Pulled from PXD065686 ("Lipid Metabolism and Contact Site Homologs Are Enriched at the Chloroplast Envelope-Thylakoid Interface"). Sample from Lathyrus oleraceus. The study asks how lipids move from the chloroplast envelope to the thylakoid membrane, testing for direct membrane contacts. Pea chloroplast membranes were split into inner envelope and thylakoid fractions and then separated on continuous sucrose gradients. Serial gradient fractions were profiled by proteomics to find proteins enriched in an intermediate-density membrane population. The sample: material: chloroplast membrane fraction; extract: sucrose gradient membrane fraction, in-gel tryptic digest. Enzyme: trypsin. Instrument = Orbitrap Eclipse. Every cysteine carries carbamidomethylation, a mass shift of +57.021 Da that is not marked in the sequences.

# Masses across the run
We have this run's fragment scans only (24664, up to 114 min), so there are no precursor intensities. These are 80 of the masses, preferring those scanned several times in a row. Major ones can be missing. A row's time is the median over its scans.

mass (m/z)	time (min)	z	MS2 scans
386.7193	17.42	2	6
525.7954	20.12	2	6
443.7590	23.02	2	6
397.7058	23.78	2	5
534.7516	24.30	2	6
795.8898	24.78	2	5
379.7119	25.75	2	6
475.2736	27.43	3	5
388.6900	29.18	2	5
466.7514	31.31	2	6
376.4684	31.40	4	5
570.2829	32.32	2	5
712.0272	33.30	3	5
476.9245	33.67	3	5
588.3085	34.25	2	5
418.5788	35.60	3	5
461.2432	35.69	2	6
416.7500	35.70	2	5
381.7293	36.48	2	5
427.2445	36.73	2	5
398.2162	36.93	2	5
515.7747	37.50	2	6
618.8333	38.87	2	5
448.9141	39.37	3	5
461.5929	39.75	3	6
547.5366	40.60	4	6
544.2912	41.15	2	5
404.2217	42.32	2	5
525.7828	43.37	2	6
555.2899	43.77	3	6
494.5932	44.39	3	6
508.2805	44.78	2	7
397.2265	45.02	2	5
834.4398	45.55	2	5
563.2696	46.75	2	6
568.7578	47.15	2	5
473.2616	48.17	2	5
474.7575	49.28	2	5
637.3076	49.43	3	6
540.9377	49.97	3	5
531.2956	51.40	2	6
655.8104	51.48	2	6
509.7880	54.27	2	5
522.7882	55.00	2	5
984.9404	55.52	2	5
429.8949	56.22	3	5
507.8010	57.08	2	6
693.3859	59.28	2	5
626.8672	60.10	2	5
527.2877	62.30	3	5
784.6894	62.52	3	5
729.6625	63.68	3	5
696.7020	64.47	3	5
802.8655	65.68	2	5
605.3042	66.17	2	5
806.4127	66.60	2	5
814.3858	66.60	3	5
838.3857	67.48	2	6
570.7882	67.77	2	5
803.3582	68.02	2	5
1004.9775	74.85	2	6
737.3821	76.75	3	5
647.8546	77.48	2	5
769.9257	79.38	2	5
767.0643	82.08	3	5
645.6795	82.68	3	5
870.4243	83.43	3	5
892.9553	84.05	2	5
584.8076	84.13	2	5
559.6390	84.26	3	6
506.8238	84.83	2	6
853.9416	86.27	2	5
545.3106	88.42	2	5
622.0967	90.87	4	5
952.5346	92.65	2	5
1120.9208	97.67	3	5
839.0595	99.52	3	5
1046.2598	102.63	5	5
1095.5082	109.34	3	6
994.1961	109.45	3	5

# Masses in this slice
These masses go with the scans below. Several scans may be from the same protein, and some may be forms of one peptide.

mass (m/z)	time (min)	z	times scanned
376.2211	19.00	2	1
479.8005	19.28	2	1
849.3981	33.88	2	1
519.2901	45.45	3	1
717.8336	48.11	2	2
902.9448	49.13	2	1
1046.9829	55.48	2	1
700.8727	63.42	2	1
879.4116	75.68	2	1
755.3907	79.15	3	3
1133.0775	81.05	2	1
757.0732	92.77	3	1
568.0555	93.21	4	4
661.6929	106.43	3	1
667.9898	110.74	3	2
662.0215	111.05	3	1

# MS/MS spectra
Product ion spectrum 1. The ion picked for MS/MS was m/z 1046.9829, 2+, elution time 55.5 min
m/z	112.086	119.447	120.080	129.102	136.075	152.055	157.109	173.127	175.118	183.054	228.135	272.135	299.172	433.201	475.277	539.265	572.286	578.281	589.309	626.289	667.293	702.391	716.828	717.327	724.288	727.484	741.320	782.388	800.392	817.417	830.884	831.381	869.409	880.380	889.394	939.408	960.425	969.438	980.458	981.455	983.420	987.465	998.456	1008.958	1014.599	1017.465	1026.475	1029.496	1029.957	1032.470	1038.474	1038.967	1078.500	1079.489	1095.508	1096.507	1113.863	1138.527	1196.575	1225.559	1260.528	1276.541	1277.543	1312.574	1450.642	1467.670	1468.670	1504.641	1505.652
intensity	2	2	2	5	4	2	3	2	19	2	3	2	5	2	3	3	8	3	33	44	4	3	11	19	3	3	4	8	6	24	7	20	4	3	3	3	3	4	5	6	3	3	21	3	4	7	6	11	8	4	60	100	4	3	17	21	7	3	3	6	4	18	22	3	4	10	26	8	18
Assignment: RIGFDLDYDEKDSSYNR 0.99
Source protein: Chaperone protein ClpC, chloroplastic (P35100)
Annotated peaks:
175.118  y1
626.289  y5
741.320  y6
869.409  y7
998.456  y8
1276.541  y10
1504.641  y12
589.309  b5
702.391  b6
817.417  b7
1095.508  b9
1467.670  b12
157.109  y1-H2O
272.135  y2-NH3
724.288  y6-NH3
960.425  y16-NH3^2+
572.286  b5-NH3
800.392  b7-NH3
1450.642  b12-NH3
1038.474  precursor-NH3^2+
112.086  imm. R-NH3
120.080  imm. F
136.075  imm. Y
1038.967  precursor-NH3^2+ iso1
1096.507  b9 iso1
1277.543  y10 iso1

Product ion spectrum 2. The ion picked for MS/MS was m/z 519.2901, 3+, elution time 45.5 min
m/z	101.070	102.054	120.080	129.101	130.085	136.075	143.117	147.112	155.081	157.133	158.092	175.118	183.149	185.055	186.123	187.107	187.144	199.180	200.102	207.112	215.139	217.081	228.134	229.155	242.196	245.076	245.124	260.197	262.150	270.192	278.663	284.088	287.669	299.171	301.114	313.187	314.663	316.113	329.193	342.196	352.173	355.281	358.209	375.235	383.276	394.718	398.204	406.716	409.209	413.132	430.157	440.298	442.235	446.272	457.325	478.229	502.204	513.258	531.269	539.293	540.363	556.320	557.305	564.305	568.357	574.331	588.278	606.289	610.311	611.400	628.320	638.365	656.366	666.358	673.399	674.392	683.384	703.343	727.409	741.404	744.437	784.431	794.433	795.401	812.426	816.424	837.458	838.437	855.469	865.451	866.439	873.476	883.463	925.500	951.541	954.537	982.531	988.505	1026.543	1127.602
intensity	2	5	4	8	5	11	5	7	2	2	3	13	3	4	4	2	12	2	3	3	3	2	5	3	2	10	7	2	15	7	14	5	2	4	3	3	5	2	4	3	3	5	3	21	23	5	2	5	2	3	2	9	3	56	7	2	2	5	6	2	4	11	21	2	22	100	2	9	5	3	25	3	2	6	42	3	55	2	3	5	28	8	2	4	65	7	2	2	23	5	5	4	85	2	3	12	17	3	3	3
Assignment: RIIGQDEAVQAISR 0.99
Source protein: Chaperone protein ClpC, chloroplastic (P35100)
Annotated peaks:
175.118  y1
262.150  y2
375.235  y3
446.272  y4
574.331  y5
287.669  y5^2+
673.399  y6
744.437  y7
873.476  y8
988.505  y9
270.192  b2
383.276  b3
440.298  b4
568.357  b5
683.384  b6
342.196  b6^2+
812.426  b7
406.716  b7^2+
883.463  b8
442.235  b8^2+
982.531  b9
158.092  y1-NH3
245.124  y2-NH3
358.209  y3-NH3
556.320  y5-H2O
557.305  y5-NH3
278.663  y5-H2O^2+
656.366  y6-NH3
727.409  y7-NH3
855.469  y8-H2O
666.358  b6-NH3
795.401  b7-NH3
398.204  b7-NH3^2+
865.451  b8-H2O
866.439  b8-NH3
242.196  a2
355.281  a3
540.363  a5
784.431  a7
954.537  a9
200.102  internal QA
217.081  internal DE-CO
228.134  internal VQ
245.076  internal DE
299.171  internal IGQ
301.114  internal GQD
313.187  internal QAI
316.113  internal DEA
430.157  internal GQDE
101.070  imm. Q
102.054  imm. E

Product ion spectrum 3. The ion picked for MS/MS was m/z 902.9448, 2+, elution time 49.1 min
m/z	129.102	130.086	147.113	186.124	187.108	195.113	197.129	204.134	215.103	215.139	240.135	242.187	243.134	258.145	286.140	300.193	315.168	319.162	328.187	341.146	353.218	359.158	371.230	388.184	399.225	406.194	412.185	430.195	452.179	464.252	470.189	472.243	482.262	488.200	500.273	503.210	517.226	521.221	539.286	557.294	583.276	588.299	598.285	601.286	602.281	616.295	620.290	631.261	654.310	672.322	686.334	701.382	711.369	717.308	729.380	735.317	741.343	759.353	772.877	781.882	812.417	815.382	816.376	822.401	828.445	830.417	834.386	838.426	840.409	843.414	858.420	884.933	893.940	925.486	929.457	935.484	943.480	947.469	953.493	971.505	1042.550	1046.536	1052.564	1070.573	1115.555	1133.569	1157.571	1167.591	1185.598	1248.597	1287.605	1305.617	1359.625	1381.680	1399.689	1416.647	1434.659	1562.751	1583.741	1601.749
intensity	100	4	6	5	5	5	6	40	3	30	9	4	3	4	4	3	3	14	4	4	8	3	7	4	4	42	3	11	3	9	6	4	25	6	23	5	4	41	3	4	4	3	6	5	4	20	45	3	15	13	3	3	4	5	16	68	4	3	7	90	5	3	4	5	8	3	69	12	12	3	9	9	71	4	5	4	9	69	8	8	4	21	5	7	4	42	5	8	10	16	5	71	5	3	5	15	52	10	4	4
Assignment: EIKEGDSVIVDVDSDGK 0.99
Source protein: Chaperone protein ClpC, chloroplastic (P35100)
Annotated peaks:
147.113  y1
204.134  y2
319.162  y3
406.194  y4
521.221  y5
620.290  y6
735.317  y7
834.386  y8
947.469  y9
1046.536  y10
1133.569  y11
1248.597  y12
1305.617  y13
1434.659  y14
1562.751  y15
781.882  y15^2+
838.426  y16^2+
243.134  b2
371.230  b3
500.273  b4
557.294  b5
672.322  b6
759.353  b7
858.420  b8
971.505  b9
1070.573  b10
1185.598  b11
1399.689  b13
1601.749  b15
129.102  y1-H2O
130.086  y1-NH3
186.124  y2-H2O
187.108  y2-NH3
388.184  y4-H2O
503.210  y5-H2O
602.281  y6-H2O
717.308  y7-H2O
816.376  y8-H2O
929.457  y9-H2O
1115.555  y11-H2O
616.295  y12-NH3^2+
1287.605  y13-H2O
1416.647  y14-H2O
772.877  y15-H2O^2+
353.218  b3-H2O
482.262  b4-H2O
539.286  b5-H2O
654.310  b6-H2O
741.343  b7-H2O
840.409  b8-H2O
953.493  b9-H2O
1052.564  b10-H2O
1167.591  b11-H2O
1381.680  b13-H2O
1583.741  b15-H2O
215.139  a2
893.940  precursor-H2O^2+
215.103  internal VD
240.135  internal KE-H2O
242.187  internal IK
258.145  internal KE
300.193  internal SVI
315.168  internal KEG
328.187  internal IVD
359.158  internal GDSV
430.195  internal KEGD

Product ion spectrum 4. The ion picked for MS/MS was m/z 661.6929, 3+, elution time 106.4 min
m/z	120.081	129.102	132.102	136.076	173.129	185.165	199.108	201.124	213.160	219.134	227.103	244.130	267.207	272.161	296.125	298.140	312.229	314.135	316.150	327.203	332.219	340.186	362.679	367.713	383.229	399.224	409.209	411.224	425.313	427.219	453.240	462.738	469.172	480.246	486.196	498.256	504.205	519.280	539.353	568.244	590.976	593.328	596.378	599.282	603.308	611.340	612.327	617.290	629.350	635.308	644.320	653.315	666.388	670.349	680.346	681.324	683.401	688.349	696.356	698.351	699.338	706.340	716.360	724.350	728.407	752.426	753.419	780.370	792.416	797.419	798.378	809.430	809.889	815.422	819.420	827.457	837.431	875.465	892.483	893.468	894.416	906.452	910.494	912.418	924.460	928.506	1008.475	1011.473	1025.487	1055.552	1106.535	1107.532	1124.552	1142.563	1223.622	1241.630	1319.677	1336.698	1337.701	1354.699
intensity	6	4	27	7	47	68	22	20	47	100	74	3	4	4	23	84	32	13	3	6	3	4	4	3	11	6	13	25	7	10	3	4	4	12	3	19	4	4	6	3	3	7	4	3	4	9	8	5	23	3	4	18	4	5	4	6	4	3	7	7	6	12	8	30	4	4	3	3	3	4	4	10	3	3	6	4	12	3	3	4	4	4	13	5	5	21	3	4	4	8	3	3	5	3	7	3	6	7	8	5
Assignment: VIVLNGSSGTPESLPEALSI 0.99
Source protein: Chaperone protein ClpC, chloroplastic (P35100)
Annotated peaks:
132.102  y1
219.134  y2
332.219  y3
629.350  y6
1055.552  y10
590.976  y18^3+
213.160  b2
312.229  b3
425.313  b4
539.353  b5
596.378  b6
683.401  b7
827.457  b9
928.506  b10
1241.630  b13
1354.699  b14
201.124  y2-H2O
611.340  y6-H2O
666.388  b7-NH3
752.426  b8-H2O
753.419  b8-NH3
910.494  b10-H2O
1223.622  b13-H2O
1336.698  b14-H2O
1337.701  b14-NH3
185.165  a2
272.161  internal ALS
296.125  internal PES-H2O
298.140  internal PEA
314.135  internal PES
327.203  internal VLN
340.186  internal LPE
411.224  internal LPEA
427.219  internal PESL
498.256  internal PEALS
653.315  internal PESLPE

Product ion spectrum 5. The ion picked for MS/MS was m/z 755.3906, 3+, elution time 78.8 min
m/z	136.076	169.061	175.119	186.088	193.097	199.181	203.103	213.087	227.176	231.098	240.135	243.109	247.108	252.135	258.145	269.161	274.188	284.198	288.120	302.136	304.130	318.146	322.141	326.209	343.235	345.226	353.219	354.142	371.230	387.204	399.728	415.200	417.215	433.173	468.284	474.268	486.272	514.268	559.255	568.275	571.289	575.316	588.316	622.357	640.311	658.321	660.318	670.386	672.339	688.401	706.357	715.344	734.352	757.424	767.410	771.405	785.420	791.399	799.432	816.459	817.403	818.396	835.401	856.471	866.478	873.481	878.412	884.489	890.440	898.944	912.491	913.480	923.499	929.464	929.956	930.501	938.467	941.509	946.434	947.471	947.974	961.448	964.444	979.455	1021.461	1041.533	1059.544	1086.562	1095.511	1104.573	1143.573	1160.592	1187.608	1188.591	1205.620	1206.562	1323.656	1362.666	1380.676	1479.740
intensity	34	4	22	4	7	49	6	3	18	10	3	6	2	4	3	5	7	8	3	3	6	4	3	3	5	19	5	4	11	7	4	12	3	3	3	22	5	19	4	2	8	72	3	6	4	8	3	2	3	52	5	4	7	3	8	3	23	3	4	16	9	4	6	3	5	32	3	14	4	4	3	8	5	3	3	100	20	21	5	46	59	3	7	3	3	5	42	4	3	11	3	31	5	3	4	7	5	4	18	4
Assignment: LIGSPPGYVGYTEGGQLTEAVR 0.99
Source protein: Chaperone protein ClpC, chloroplastic (P35100)
Annotated peaks:
175.119  y1
274.188  y2
345.226  y3
474.268  y4
575.316  y5
688.401  y6
816.459  y7
873.481  y8
930.501  y9
1059.544  y10
1160.592  y11
1323.656  y12
1380.676  y13
1479.740  y14
898.944  y17^2+
947.471  y18^2+
227.176  b2
284.198  b3
371.230  b4
468.284  b5
622.357  b7
785.420  b8
884.489  b9
941.509  b10
1104.573  b11
1205.620  b12
670.386  y6-H2O
799.432  y7-NH3
399.728  y7-H2O^2+
912.491  y9-H2O
913.480  y9-NH3
1041.533  y10-H2O
1143.573  y11-NH3
1362.666  y13-H2O
890.440  y17-NH3^2+
938.467  y18-H2O^2+
353.219  b4-H2O
767.410  b8-H2O
866.478  b9-H2O
923.499  b10-H2O
1086.562  b11-H2O
1187.608  b12-H2O
199.181  a2
343.235  a4
757.424  a8
186.088  internal GQ
203.103  internal TE-CO
213.087  internal TE-H2O
231.098  internal TE
240.135  internal IGS-H2O
243.109  internal GGQ
252.135  internal PPG
258.145  internal IGS
288.120  internal TEG
302.136  internal TEA
304.130  internal GYT-H2O
318.146  internal PGY
322.141  internal GYT
415.200  internal PPGY
417.215  internal PGYV
514.268  internal PPGYV
571.289  internal PPGYVG
136.076  imm. Y
947.974  y18^2+ iso1

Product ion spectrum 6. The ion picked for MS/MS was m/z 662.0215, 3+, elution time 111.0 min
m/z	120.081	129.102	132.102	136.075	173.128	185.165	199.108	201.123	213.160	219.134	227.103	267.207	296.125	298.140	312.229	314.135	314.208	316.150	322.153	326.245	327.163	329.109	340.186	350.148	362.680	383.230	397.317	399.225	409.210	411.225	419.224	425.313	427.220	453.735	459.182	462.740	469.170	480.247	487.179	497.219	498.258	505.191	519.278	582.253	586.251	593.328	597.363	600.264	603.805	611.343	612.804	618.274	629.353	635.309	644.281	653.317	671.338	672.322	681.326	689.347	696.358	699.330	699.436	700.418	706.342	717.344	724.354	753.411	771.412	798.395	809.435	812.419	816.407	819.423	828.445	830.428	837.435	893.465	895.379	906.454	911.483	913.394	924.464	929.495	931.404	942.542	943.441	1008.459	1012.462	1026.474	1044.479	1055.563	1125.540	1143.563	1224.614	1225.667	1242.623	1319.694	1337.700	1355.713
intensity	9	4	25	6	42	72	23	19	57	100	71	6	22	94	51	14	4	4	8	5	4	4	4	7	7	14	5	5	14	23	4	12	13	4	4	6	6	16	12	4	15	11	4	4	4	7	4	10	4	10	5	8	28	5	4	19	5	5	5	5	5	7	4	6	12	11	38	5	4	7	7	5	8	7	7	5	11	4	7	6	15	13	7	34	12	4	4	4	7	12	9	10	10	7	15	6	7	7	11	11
Compared with scan 4, the neutral mass is about 0.99 Da heavier. Recurring here: that scan's b2, b3, b4, y1, y2, y6 and y10. Moved by the same mass: scan 4's b6 to 597.363, b9 to 828.445, b10 to 929.495, b13 to 1242.623, b14 to 1355.713.
Assignment: VIVLN[Deamidated]GSSGTPESLPEALSI 0.95
Source protein: Chaperone protein ClpC, chloroplastic (P35100)
Annotated peaks:
132.102  y1
219.134  y2
629.353  y6
1055.563  y10
213.160  b2
312.229  b3
425.313  b4
597.363  b6
828.445  b9
929.495  b10
1242.623  b13
1355.713  b14
201.123  y2-H2O
314.208  y3-H2O
611.343  y6-H2O
753.411  b8-H2O
911.483  b10-H2O
1224.614  b13-H2O
1337.700  b14-H2O
185.165  a2
397.317  a4
296.125  internal PES-H2O
298.140  internal PEA
314.135  internal PES
326.245  internal IVL
340.186  internal LPE
411.225  internal LPEA
427.220  internal PESL
498.258  internal PEALS
653.317  internal PESLPE

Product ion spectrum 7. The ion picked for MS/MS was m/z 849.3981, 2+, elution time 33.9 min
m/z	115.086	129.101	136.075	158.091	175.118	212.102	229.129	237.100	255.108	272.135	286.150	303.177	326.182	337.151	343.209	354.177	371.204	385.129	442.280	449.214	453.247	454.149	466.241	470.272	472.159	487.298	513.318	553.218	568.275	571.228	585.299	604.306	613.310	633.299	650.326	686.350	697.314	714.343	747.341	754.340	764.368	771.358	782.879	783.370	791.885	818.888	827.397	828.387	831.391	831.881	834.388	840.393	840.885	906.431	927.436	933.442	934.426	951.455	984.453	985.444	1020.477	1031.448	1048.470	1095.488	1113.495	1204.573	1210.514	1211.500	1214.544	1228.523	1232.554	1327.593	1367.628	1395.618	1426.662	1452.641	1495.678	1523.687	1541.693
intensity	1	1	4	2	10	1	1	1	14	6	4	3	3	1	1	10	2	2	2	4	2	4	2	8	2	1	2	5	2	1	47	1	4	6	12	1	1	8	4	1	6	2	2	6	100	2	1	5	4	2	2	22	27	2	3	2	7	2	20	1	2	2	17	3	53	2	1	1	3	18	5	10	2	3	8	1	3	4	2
Assignment: DRVVDEGYNPSYGAR 0.99
Source protein: Chaperone protein ClpC, chloroplastic (P35100)
Annotated peaks:
175.118  y1
303.177  y3
466.241  y4
650.326  y6
764.368  y7
927.436  y8
984.453  y9
1113.495  y10
1228.523  y11
1327.593  y12
1426.662  y13
791.885  y14^2+
272.135  b2
371.204  b3
470.272  b4
585.299  b5
714.343  b6
771.358  b7
934.426  b8
1048.470  b9
1232.554  b11
1395.618  b12
1452.641  b13
1523.687  b14
158.091  y1-NH3
229.129  y2-NH3
286.150  y3-NH3
449.214  y4-NH3
633.299  y6-NH3
747.341  y7-NH3
1095.488  y10-H2O
1210.514  y11-H2O
1211.500  y11-NH3
782.879  y14-H2O^2+
783.370  y14-NH3^2+
255.108  b2-NH3
354.177  b3-NH3
453.247  b4-NH3
568.275  b5-NH3
697.314  b6-NH3
754.340  b7-NH3
1031.448  b9-NH3
1214.544  b11-H2O
343.209  a3
442.280  a4
686.350  a6
906.431  a8
1020.477  a9
1367.628  a12
1495.678  a14
840.393  precursor-H2O^2+
840.885  precursor-NH3^2+
212.102  internal NP
136.075  imm. Y

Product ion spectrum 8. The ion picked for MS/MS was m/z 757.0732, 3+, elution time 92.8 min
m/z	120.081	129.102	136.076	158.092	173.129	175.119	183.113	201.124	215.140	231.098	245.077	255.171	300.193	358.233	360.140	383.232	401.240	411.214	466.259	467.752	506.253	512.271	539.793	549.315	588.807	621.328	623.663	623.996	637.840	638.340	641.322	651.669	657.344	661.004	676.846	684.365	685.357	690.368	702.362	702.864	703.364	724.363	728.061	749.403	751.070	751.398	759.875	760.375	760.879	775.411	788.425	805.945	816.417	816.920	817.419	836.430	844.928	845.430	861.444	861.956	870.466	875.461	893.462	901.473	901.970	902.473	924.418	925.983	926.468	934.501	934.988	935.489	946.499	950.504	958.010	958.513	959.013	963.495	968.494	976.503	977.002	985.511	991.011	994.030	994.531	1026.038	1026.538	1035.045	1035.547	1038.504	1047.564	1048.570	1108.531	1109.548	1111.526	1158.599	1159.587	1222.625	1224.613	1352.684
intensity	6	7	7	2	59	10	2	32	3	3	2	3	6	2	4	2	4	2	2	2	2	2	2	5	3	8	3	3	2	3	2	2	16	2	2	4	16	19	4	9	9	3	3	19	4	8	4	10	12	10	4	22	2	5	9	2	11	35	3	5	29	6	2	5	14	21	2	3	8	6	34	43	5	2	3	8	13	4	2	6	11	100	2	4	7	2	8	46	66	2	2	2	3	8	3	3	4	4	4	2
Assignment: SLVTEELKQYFRPEFLNR 0.99
Source protein: Chaperone protein ClpC, chloroplastic (P35100)
Annotated peaks:
175.119  y1
549.315  y4
775.411  y6
466.259  y7^2+
539.793  y8^2+
621.328  y9^2+
685.357  y10^2+
749.403  y11^2+
805.945  y12^2+
870.466  y13^2+
934.988  y14^2+
985.511  y15^2+
657.344  y15^3+
1035.045  y16^2+
690.368  y16^3+
728.061  y17^3+
201.124  b2
300.193  b3
401.240  b4
158.092  y1-NH3
1224.613  y9-NH3
1352.684  y10-NH3
676.846  y10-NH3^2+
861.956  y13-NH3^2+
926.468  y14-NH3^2+
976.503  y15-H2O^2+
977.002  y15-NH3^2+
1026.038  y16-H2O^2+
1026.538  y16-NH3^2+
183.113  b2-H2O
383.232  b4-H2O
512.271  b5-H2O
173.129  a2
751.070  precursor-H2O^3+
751.398  precursor-NH3^3+
231.098  internal TE
360.140  internal TEE
120.081  imm. F
136.076  imm. Y
935.489  y14^2+ iso1
1035.547  y16^2+ iso1

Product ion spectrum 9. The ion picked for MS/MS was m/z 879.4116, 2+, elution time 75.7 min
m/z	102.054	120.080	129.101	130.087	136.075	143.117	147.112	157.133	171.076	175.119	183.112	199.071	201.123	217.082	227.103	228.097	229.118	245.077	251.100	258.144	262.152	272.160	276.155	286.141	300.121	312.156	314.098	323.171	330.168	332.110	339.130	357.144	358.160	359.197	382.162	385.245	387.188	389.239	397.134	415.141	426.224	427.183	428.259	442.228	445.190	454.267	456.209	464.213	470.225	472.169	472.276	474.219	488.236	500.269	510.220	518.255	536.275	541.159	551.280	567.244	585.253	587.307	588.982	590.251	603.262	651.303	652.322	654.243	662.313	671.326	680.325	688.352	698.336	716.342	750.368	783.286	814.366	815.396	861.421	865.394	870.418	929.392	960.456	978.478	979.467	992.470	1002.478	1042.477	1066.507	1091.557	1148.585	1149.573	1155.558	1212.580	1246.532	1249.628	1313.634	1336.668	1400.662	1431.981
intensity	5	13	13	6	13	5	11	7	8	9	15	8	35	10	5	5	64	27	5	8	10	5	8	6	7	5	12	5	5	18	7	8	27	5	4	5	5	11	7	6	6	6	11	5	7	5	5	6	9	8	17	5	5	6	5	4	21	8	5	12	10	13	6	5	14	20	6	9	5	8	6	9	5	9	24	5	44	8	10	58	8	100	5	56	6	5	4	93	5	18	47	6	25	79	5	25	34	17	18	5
Assignment: LDESTGLIDYDM[Oxidation]LEK 0.99
Source protein: Serine hydroxymethyltransferase (KIW84_015154, A0A9D5H0J0)
Annotated peaks:
147.112  y1
276.155  y2
389.239  y3
536.275  y4
651.303  y5
814.366  y6
929.392  y7
1042.477  y8
1155.558  y9
1212.580  y10
1313.634  y11
1400.662  y12
229.118  b2
358.160  b3
445.190  b4
603.262  b6
716.342  b7
129.101  y1-H2O
130.087  y1-NH3
258.144  y2-H2O
472.276  y4-CH4SO
587.307  y5-CH4SO
750.368  y6-CH4SO
865.394  y7-CH4SO
978.478  y8-CH4SO
1091.557  y9-CH4SO
1148.585  y10-CH4SO
1249.628  y11-CH4SO
1336.668  y12-CH4SO
427.183  b4-H2O
585.253  b6-H2O
698.336  b7-H2O
201.123  a2
330.168  a3
688.352  a7
199.071  internal ES-H2O
217.082  internal ES
245.077  internal DE
272.160  internal TGL
314.098  internal DES-H2O
332.110  internal DES
385.245  internal TGLI
541.159  internal DYDM[Oxidation]
102.054  imm. E
136.075  imm. Y

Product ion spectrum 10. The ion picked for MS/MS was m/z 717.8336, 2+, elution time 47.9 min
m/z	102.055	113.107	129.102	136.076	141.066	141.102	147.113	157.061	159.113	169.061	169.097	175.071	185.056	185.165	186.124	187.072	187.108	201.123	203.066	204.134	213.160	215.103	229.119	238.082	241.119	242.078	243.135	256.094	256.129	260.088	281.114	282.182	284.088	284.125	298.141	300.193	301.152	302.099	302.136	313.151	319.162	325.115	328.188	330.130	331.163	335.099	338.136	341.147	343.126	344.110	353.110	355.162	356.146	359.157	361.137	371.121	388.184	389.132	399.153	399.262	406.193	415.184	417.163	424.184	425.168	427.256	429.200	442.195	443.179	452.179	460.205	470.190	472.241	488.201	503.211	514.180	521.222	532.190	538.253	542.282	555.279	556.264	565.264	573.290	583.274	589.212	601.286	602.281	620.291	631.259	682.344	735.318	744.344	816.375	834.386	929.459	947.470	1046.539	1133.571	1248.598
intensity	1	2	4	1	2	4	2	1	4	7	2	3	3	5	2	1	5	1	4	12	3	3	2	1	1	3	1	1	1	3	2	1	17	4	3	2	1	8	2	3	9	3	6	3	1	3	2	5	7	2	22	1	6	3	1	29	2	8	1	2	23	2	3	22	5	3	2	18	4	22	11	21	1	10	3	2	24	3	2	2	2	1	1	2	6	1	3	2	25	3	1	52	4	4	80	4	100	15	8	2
Relative to scan 3, this peptide measures about 370.22 Da lighter. Shared peaks include that scan's y5, y6, y7, y8, y9, y10, y11 and y12. Shifted by that mass: that scan's b5 to 187.072 (b2 here), b6 to 302.099 (b3 here), b7 to 389.132 (b4 here), b8 to 488.201 (b5 here), b9 to 601.286 (b6 here).
Assignment: EGDSVIVDVDSDGK 0.99
Source protein: Chaperone protein ClpC, chloroplastic (P35100)
Annotated peaks:
147.113  y1
204.134  y2
319.162  y3
406.193  y4
521.222  y5
620.291  y6
735.318  y7
834.386  y8
947.470  y9
1046.539  y10
1133.571  y11
1248.598  y12
187.072  b2
302.099  b3
389.132  b4
488.201  b5
601.286  b6
129.102  y1-H2O
186.124  y2-H2O
187.108  y2-NH3
301.152  y3-H2O
302.136  y3-NH3
388.184  y4-H2O
503.211  y5-H2O
602.281  y6-H2O
359.157  y7-H2O^2+
816.375  y8-H2O
929.459  y9-H2O
169.061  b2-H2O
284.088  b3-H2O
371.121  b4-H2O
470.190  b5-H2O
583.274  b6-H2O
682.344  b7-H2O
102.055  a1
361.137  a4
460.205  a5
573.290  a6
175.071  internal DS-CO
185.056  internal DS-H2O
185.165  internal VI-CO
203.066  internal DS
213.160  internal VI
215.103  internal VD
242.078  internal GDS-H2O
260.088  internal GDS
282.182  internal SVI-H2O
300.193  internal SVI
328.188  internal IVD
330.130  internal DVD
399.262  internal SVIV
417.163  internal DVDS
427.256  internal VIVD
429.200  internal VDVD

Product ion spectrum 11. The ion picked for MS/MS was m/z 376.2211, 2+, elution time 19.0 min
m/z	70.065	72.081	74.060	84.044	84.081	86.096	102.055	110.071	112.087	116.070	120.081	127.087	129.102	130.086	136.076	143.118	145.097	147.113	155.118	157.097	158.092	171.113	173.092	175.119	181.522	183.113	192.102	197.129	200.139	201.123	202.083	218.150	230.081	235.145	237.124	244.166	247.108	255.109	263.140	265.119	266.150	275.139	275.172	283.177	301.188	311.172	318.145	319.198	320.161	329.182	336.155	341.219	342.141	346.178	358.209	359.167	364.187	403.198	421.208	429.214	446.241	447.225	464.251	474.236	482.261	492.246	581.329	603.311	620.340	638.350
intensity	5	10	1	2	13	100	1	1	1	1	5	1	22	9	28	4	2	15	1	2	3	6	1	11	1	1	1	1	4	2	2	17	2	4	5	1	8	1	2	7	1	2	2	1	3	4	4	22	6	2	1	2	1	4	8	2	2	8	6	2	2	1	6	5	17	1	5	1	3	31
Assignment: IGVYTAK 0.99
Source protein: Acyl-[acyl-carrier-protein] desaturase (KIW84_073101, A0A9D4ZWV4)
Annotated peaks:
147.113  y1
218.150  y2
319.198  y3
482.261  y4
581.329  y5
638.350  y6
171.113  b2
129.102  y1-H2O
130.086  y1-NH3
200.139  y2-H2O
201.123  y2-NH3
301.188  y3-H2O
464.251  y4-H2O
620.340  y6-H2O
143.118  a2
145.097  internal TA-CO
157.097  internal GV
173.092  internal TA
235.145  internal VY-CO
237.124  internal YT-CO
247.108  internal YT-H2O
263.140  internal VY
265.119  internal YT
318.145  internal YTA-H2O
320.161  internal GVY
336.155  internal YTA
346.178  internal VYT-H2O
364.187  internal VYT
421.208  internal GVYT
72.081  imm. V
74.060  imm. T
84.081  imm. K-NH3
86.096  imm. L/I
136.076  imm. Y

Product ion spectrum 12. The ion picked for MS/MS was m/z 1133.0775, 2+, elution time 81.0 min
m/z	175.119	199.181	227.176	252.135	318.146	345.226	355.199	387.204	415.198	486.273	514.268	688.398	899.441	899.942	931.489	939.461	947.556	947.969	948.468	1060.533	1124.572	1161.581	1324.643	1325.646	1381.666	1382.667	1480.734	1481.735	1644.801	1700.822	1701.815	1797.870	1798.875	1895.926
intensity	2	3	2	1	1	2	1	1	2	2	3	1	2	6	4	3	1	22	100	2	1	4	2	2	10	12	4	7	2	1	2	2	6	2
Compared with scan 5, the neutral mass is about 0.99 Da heavier. The peaks in common include that scan's b2, y1, y3 and y6. Shifted by that mass: that scan's y9 to 931.489, y10 to 1060.533, y11 to 1161.581, y12 to 1324.643, y13 to 1381.666.
Assignment: LIGSPPGYVGYTEGGQ[Deamidated]LTEAVR 0.95
Source protein: Chaperone protein ClpC, chloroplastic (P35100)
Annotated peaks:
175.119  y1
345.226  y3
688.398  y6
931.489  y9
1060.533  y10
1161.581  y11
1324.643  y12
1381.666  y13
1480.734  y14
1700.822  y16
1797.870  y17
899.441  y17^2+
947.969  y18^2+
227.176  b2
939.461  y18-NH3^2+
199.181  a2
1124.572  precursor-NH3^2+
252.135  internal PPG
318.146  internal PGY
355.199  internal IGSP
415.198  internal PPGY
514.268  internal PPGYV
1325.646  y12 iso1
1382.667  y13 iso1
1481.735  y14 iso1

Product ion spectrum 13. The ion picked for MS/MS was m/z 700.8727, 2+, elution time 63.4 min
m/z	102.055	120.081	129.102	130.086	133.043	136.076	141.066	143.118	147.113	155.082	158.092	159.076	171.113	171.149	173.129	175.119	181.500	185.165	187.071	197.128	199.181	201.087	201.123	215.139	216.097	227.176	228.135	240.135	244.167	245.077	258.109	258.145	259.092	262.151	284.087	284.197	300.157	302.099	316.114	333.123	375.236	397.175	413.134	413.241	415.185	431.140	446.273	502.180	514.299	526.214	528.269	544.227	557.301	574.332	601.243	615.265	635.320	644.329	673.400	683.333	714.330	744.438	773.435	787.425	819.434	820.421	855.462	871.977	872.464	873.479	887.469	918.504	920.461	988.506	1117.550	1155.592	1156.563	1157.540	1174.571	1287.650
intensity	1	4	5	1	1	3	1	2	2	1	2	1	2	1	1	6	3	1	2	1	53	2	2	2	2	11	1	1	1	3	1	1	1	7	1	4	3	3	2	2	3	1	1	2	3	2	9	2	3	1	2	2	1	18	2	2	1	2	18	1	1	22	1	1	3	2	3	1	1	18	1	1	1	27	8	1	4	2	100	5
Against scan 2, this peptide measures about 155.12 Da lighter. The peaks in common include scan 2's y2, y3, y4, y5, y6, y7, y8 and y9. Shifted by that mass: that scan's b5 to 413.241 (b4 here), b6 to 528.269 (b5 here).
Assignment: IIGQ[Deamidated]DEAVQAISR 0.99
Source protein: Chaperone protein ClpC, chloroplastic (P35100)
Annotated peaks:
175.119  y1
262.151  y2
375.236  y3
446.273  y4
574.332  y5
673.400  y6
744.438  y7
873.479  y8
988.506  y9
1117.550  y10
1174.571  y11
1287.650  y12
644.329  y12^2+
227.176  b2
284.197  b3
413.241  b4
528.269  b5
158.092  y1-NH3
557.301  y5-NH3
855.462  y8-H2O
1156.563  y11-H2O
1157.540  y11-NH3
635.320  y12-H2O^2+
199.181  a2
143.118  internal IG-CO
159.076  internal GQ[Deamidated]-CO
171.113  internal IG
173.129  internal IS-CO
187.071  internal GQ[Deamidated]
201.087  internal EA
201.123  internal IS
228.135  internal VQ
245.077  internal Q[Deamidated]D
300.157  internal IGQ[Deamidated]
302.099  internal GQ[Deamidated]D
316.114  internal DEA
415.185  internal IGQ[Deamidated]D
431.140  internal GQ[Deamidated]DE
102.055  imm. E

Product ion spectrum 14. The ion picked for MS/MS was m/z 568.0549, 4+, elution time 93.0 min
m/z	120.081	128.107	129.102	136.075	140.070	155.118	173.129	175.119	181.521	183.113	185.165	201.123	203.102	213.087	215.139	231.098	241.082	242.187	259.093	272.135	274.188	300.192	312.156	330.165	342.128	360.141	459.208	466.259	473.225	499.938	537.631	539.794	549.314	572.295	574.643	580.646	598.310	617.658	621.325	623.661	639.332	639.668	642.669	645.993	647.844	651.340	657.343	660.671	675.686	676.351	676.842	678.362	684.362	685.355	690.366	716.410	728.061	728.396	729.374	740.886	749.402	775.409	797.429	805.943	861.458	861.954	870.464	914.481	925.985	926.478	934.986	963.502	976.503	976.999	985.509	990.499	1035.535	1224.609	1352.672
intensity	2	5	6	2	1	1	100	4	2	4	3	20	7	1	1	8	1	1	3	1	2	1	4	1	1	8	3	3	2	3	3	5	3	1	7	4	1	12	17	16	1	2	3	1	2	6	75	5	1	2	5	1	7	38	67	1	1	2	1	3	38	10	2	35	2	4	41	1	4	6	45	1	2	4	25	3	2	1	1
The same neutral mass as scan 8, in a different charge state and at about the same time. Recurring here: that scan's y11^2+, y12^2+, y13^2+, y14^2+, y15^2+, y15^3+, y16^3+ and y17^3+.
Assignment: SLVTEELKQYFRPEFLNR 0.99
Source protein: Chaperone protein ClpC, chloroplastic (P35100)
Annotated peaks:
175.119  y1
549.314  y4
678.362  y5
775.409  y6
466.259  y7^2+
539.794  y8^2+
621.325  y9^2+
685.355  y10^2+
749.402  y11^2+
499.938  y11^3+
805.943  y12^2+
537.631  y12^3+
870.464  y13^2+
580.646  y13^3+
934.986  y14^2+
623.661  y14^3+
985.509  y15^2+
657.343  y15^3+
690.366  y16^3+
728.061  y17^3+
201.123  b2
300.192  b3
272.135  y2-NH3
914.481  y7-NH3
1224.609  y9-NH3
1352.672  y10-NH3
676.351  y10-H2O^2+
676.842  y10-NH3^2+
740.886  y11-NH3^2+
797.429  y12-NH3^2+
861.458  y13-H2O^2+
861.954  y13-NH3^2+
926.478  y14-NH3^2+
976.503  y15-H2O^2+
976.999  y15-NH3^2+
183.113  b2-H2O
173.129  a2
203.102  internal TE-CO
213.087  internal TE-H2O
231.098  internal TE
241.082  internal EE-H2O
242.187  internal LK
259.093  internal EE
312.156  internal VTE-H2O
330.165  internal VTE
342.128  internal TEE-H2O
360.141  internal TEE
459.208  internal VTEE
473.225  internal TEEL
120.081  imm. F
136.075  imm. Y
728.396  y17^3+ iso1

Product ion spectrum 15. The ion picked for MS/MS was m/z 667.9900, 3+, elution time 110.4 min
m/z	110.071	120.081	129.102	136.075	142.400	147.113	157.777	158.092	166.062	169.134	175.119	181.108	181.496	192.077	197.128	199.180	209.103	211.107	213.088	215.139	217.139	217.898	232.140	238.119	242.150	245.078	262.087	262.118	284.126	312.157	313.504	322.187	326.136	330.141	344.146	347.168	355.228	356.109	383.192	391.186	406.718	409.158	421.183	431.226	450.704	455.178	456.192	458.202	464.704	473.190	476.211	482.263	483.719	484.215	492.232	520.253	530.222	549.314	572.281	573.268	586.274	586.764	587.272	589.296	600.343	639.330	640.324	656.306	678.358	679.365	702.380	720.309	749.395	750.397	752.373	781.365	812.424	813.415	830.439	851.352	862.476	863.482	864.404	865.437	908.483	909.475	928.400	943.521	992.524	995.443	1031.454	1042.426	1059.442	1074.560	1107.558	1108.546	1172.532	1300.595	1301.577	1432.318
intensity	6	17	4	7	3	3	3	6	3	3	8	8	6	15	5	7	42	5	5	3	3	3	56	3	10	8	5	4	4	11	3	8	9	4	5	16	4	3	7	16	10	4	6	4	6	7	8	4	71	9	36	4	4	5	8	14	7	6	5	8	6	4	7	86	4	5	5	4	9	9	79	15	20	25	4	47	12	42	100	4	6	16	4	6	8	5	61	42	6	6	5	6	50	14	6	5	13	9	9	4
Assignment: AHPDVFNM[Oxidation]MLQILEDGR 0.99
Source protein: Chaperone protein ClpC, chloroplastic (P35100)
Annotated peaks:
175.119  y1
232.140  y2
347.168  y3
476.211  y4
589.296  y5
702.380  y6
830.439  y7
943.521  y8
1074.560  y9
209.103  b2
421.183  b4
520.253  b5
781.365  b7
391.186  b7^2+
928.400  b8
464.704  b8^2+
1059.442  b9
530.222  b9^2+
1172.532  b10
586.764  b10^2+
1300.595  b11
158.092  y1-NH3
330.141  y3-NH3
458.202  y4-H2O
812.424  y7-H2O
813.415  y7-NH3
406.718  y7-H2O^2+
864.404  b8-CH4SO
456.192  b8-NH3^2+
995.443  b9-CH4SO
1042.426  b9-NH3
181.108  a2
213.088  internal PD
242.150  internal LQ
245.078  internal ED
262.087  internal NM[Oxidation]
262.118  internal FN
312.157  internal PDV
409.158  internal FNM[Oxidation]
573.268  internal PDVFN
720.309  internal PDVFNM[Oxidation]
110.071  imm. H
120.081  imm. F

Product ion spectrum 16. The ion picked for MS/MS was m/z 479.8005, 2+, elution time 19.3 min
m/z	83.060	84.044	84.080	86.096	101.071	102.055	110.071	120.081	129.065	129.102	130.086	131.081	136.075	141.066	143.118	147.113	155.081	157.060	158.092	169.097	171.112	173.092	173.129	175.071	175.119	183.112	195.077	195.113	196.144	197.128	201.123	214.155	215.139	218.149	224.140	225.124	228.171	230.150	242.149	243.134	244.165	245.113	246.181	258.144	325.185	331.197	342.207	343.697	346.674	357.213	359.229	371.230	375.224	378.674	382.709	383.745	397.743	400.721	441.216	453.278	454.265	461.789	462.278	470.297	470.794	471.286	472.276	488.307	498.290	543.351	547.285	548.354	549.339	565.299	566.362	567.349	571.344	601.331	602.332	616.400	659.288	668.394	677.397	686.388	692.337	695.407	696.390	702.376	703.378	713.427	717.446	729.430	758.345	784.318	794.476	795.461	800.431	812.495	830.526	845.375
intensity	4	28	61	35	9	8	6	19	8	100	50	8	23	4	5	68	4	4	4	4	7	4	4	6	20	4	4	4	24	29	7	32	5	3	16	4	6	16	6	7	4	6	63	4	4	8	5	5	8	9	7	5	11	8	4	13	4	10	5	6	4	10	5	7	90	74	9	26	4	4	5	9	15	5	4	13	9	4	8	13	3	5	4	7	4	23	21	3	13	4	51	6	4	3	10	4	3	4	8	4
Assignment: QLTKLEVK 0.99
Source protein: Chaperone protein ClpC, chloroplastic (P35100)
Annotated peaks:
147.113  y1
246.181  y2
375.224  y3
488.307  y4
616.400  y5
717.446  y6
359.229  y6^2+
830.526  y7
242.149  b2
471.286  b4
713.427  b6
357.213  b6^2+
812.495  b7
129.102  y1-H2O
130.086  y1-NH3
228.171  y2-H2O
470.297  y4-H2O
224.140  b2-H2O
225.124  b2-NH3
325.185  b3-H2O
453.278  b4-H2O
454.265  b4-NH3
566.362  b5-H2O
567.349  b5-NH3
695.407  b6-H2O
696.390  b6-NH3
794.476  b7-H2O
795.461  b7-NH3
397.743  b7-H2O^2+
101.071  a1
214.155  a2
470.794  precursor-H2O^2+
197.128  internal LT-H2O
215.139  internal LT
230.150  internal TK
243.134  internal LE
371.230  internal KLE
472.276  internal TKLE
84.044  imm. E-H2O
84.080  imm. K-NH3
86.096  imm. L/I
102.055  imm. E

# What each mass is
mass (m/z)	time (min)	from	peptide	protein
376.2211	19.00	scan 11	IGVYTAK	Acyl-[acyl-carrier-protein] desaturase (A0A9D4ZWV4)
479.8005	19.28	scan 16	QLTKLEVK	Chaperone protein ClpC, chloroplastic (P35100)
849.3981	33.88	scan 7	DRVVDEGYNPSYGAR	Chaperone protein ClpC, chloroplastic (P35100)
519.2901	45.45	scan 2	RIIGQDEAVQAISR	Chaperone protein ClpC, chloroplastic (P35100)
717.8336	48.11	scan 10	EGDSVIVDVDSDGK	Chaperone protein ClpC, chloroplastic (P35100)
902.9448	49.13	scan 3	EIKEGDSVIVDVDSDGK	Chaperone protein ClpC, chloroplastic (P35100)
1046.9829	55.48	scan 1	RIGFDLDYDEKDSSYNR	Chaperone protein ClpC, chloroplastic (P35100)
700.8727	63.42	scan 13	IIGQ[Deamidated]DEAVQAISR	Chaperone protein ClpC, chloroplastic (P35100)
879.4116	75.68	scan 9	LDESTGLIDYDM[Oxidation]LEK	Serine hydroxymethyltransferase (A0A9D5H0J0)
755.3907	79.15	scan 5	LIGSPPGYVGYTEGGQLTEAVR	Chaperone protein ClpC, chloroplastic (P35100)
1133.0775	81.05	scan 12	LIGSPPGYVGYTEGGQ[Deamidated]LTEAVR	Chaperone protein ClpC, chloroplastic (P35100)
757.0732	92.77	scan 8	SLVTEELKQYFRPEFLNR	Chaperone protein ClpC, chloroplastic (P35100)
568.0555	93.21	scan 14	SLVTEELKQYFRPEFLNR	Chaperone protein ClpC, chloroplastic (P35100)
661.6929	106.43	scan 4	VIVLNGSSGTPESLPEALSI	Chaperone protein ClpC, chloroplastic (P35100)
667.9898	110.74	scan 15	AHPDVFNM[Oxidation]MLQILEDGR	Chaperone protein ClpC, chloroplastic (P35100)
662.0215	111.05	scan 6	VIVLN[Deamidated]GSSGTPESLPEALSI	Chaperone protein ClpC, chloroplastic (P35100)

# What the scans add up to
- Scans 1, 2, 3, 4, 5, 6, 7, 8, 10, 12, 13, 14, 15 and 16: 11 peptides of Chaperone protein ClpC, chloroplastic (P35100). These scans cover residues 607-620, 684-705, 720-736, 769-785, 788-805, 814-821, 850-864 and 886-922 of its 922 residues.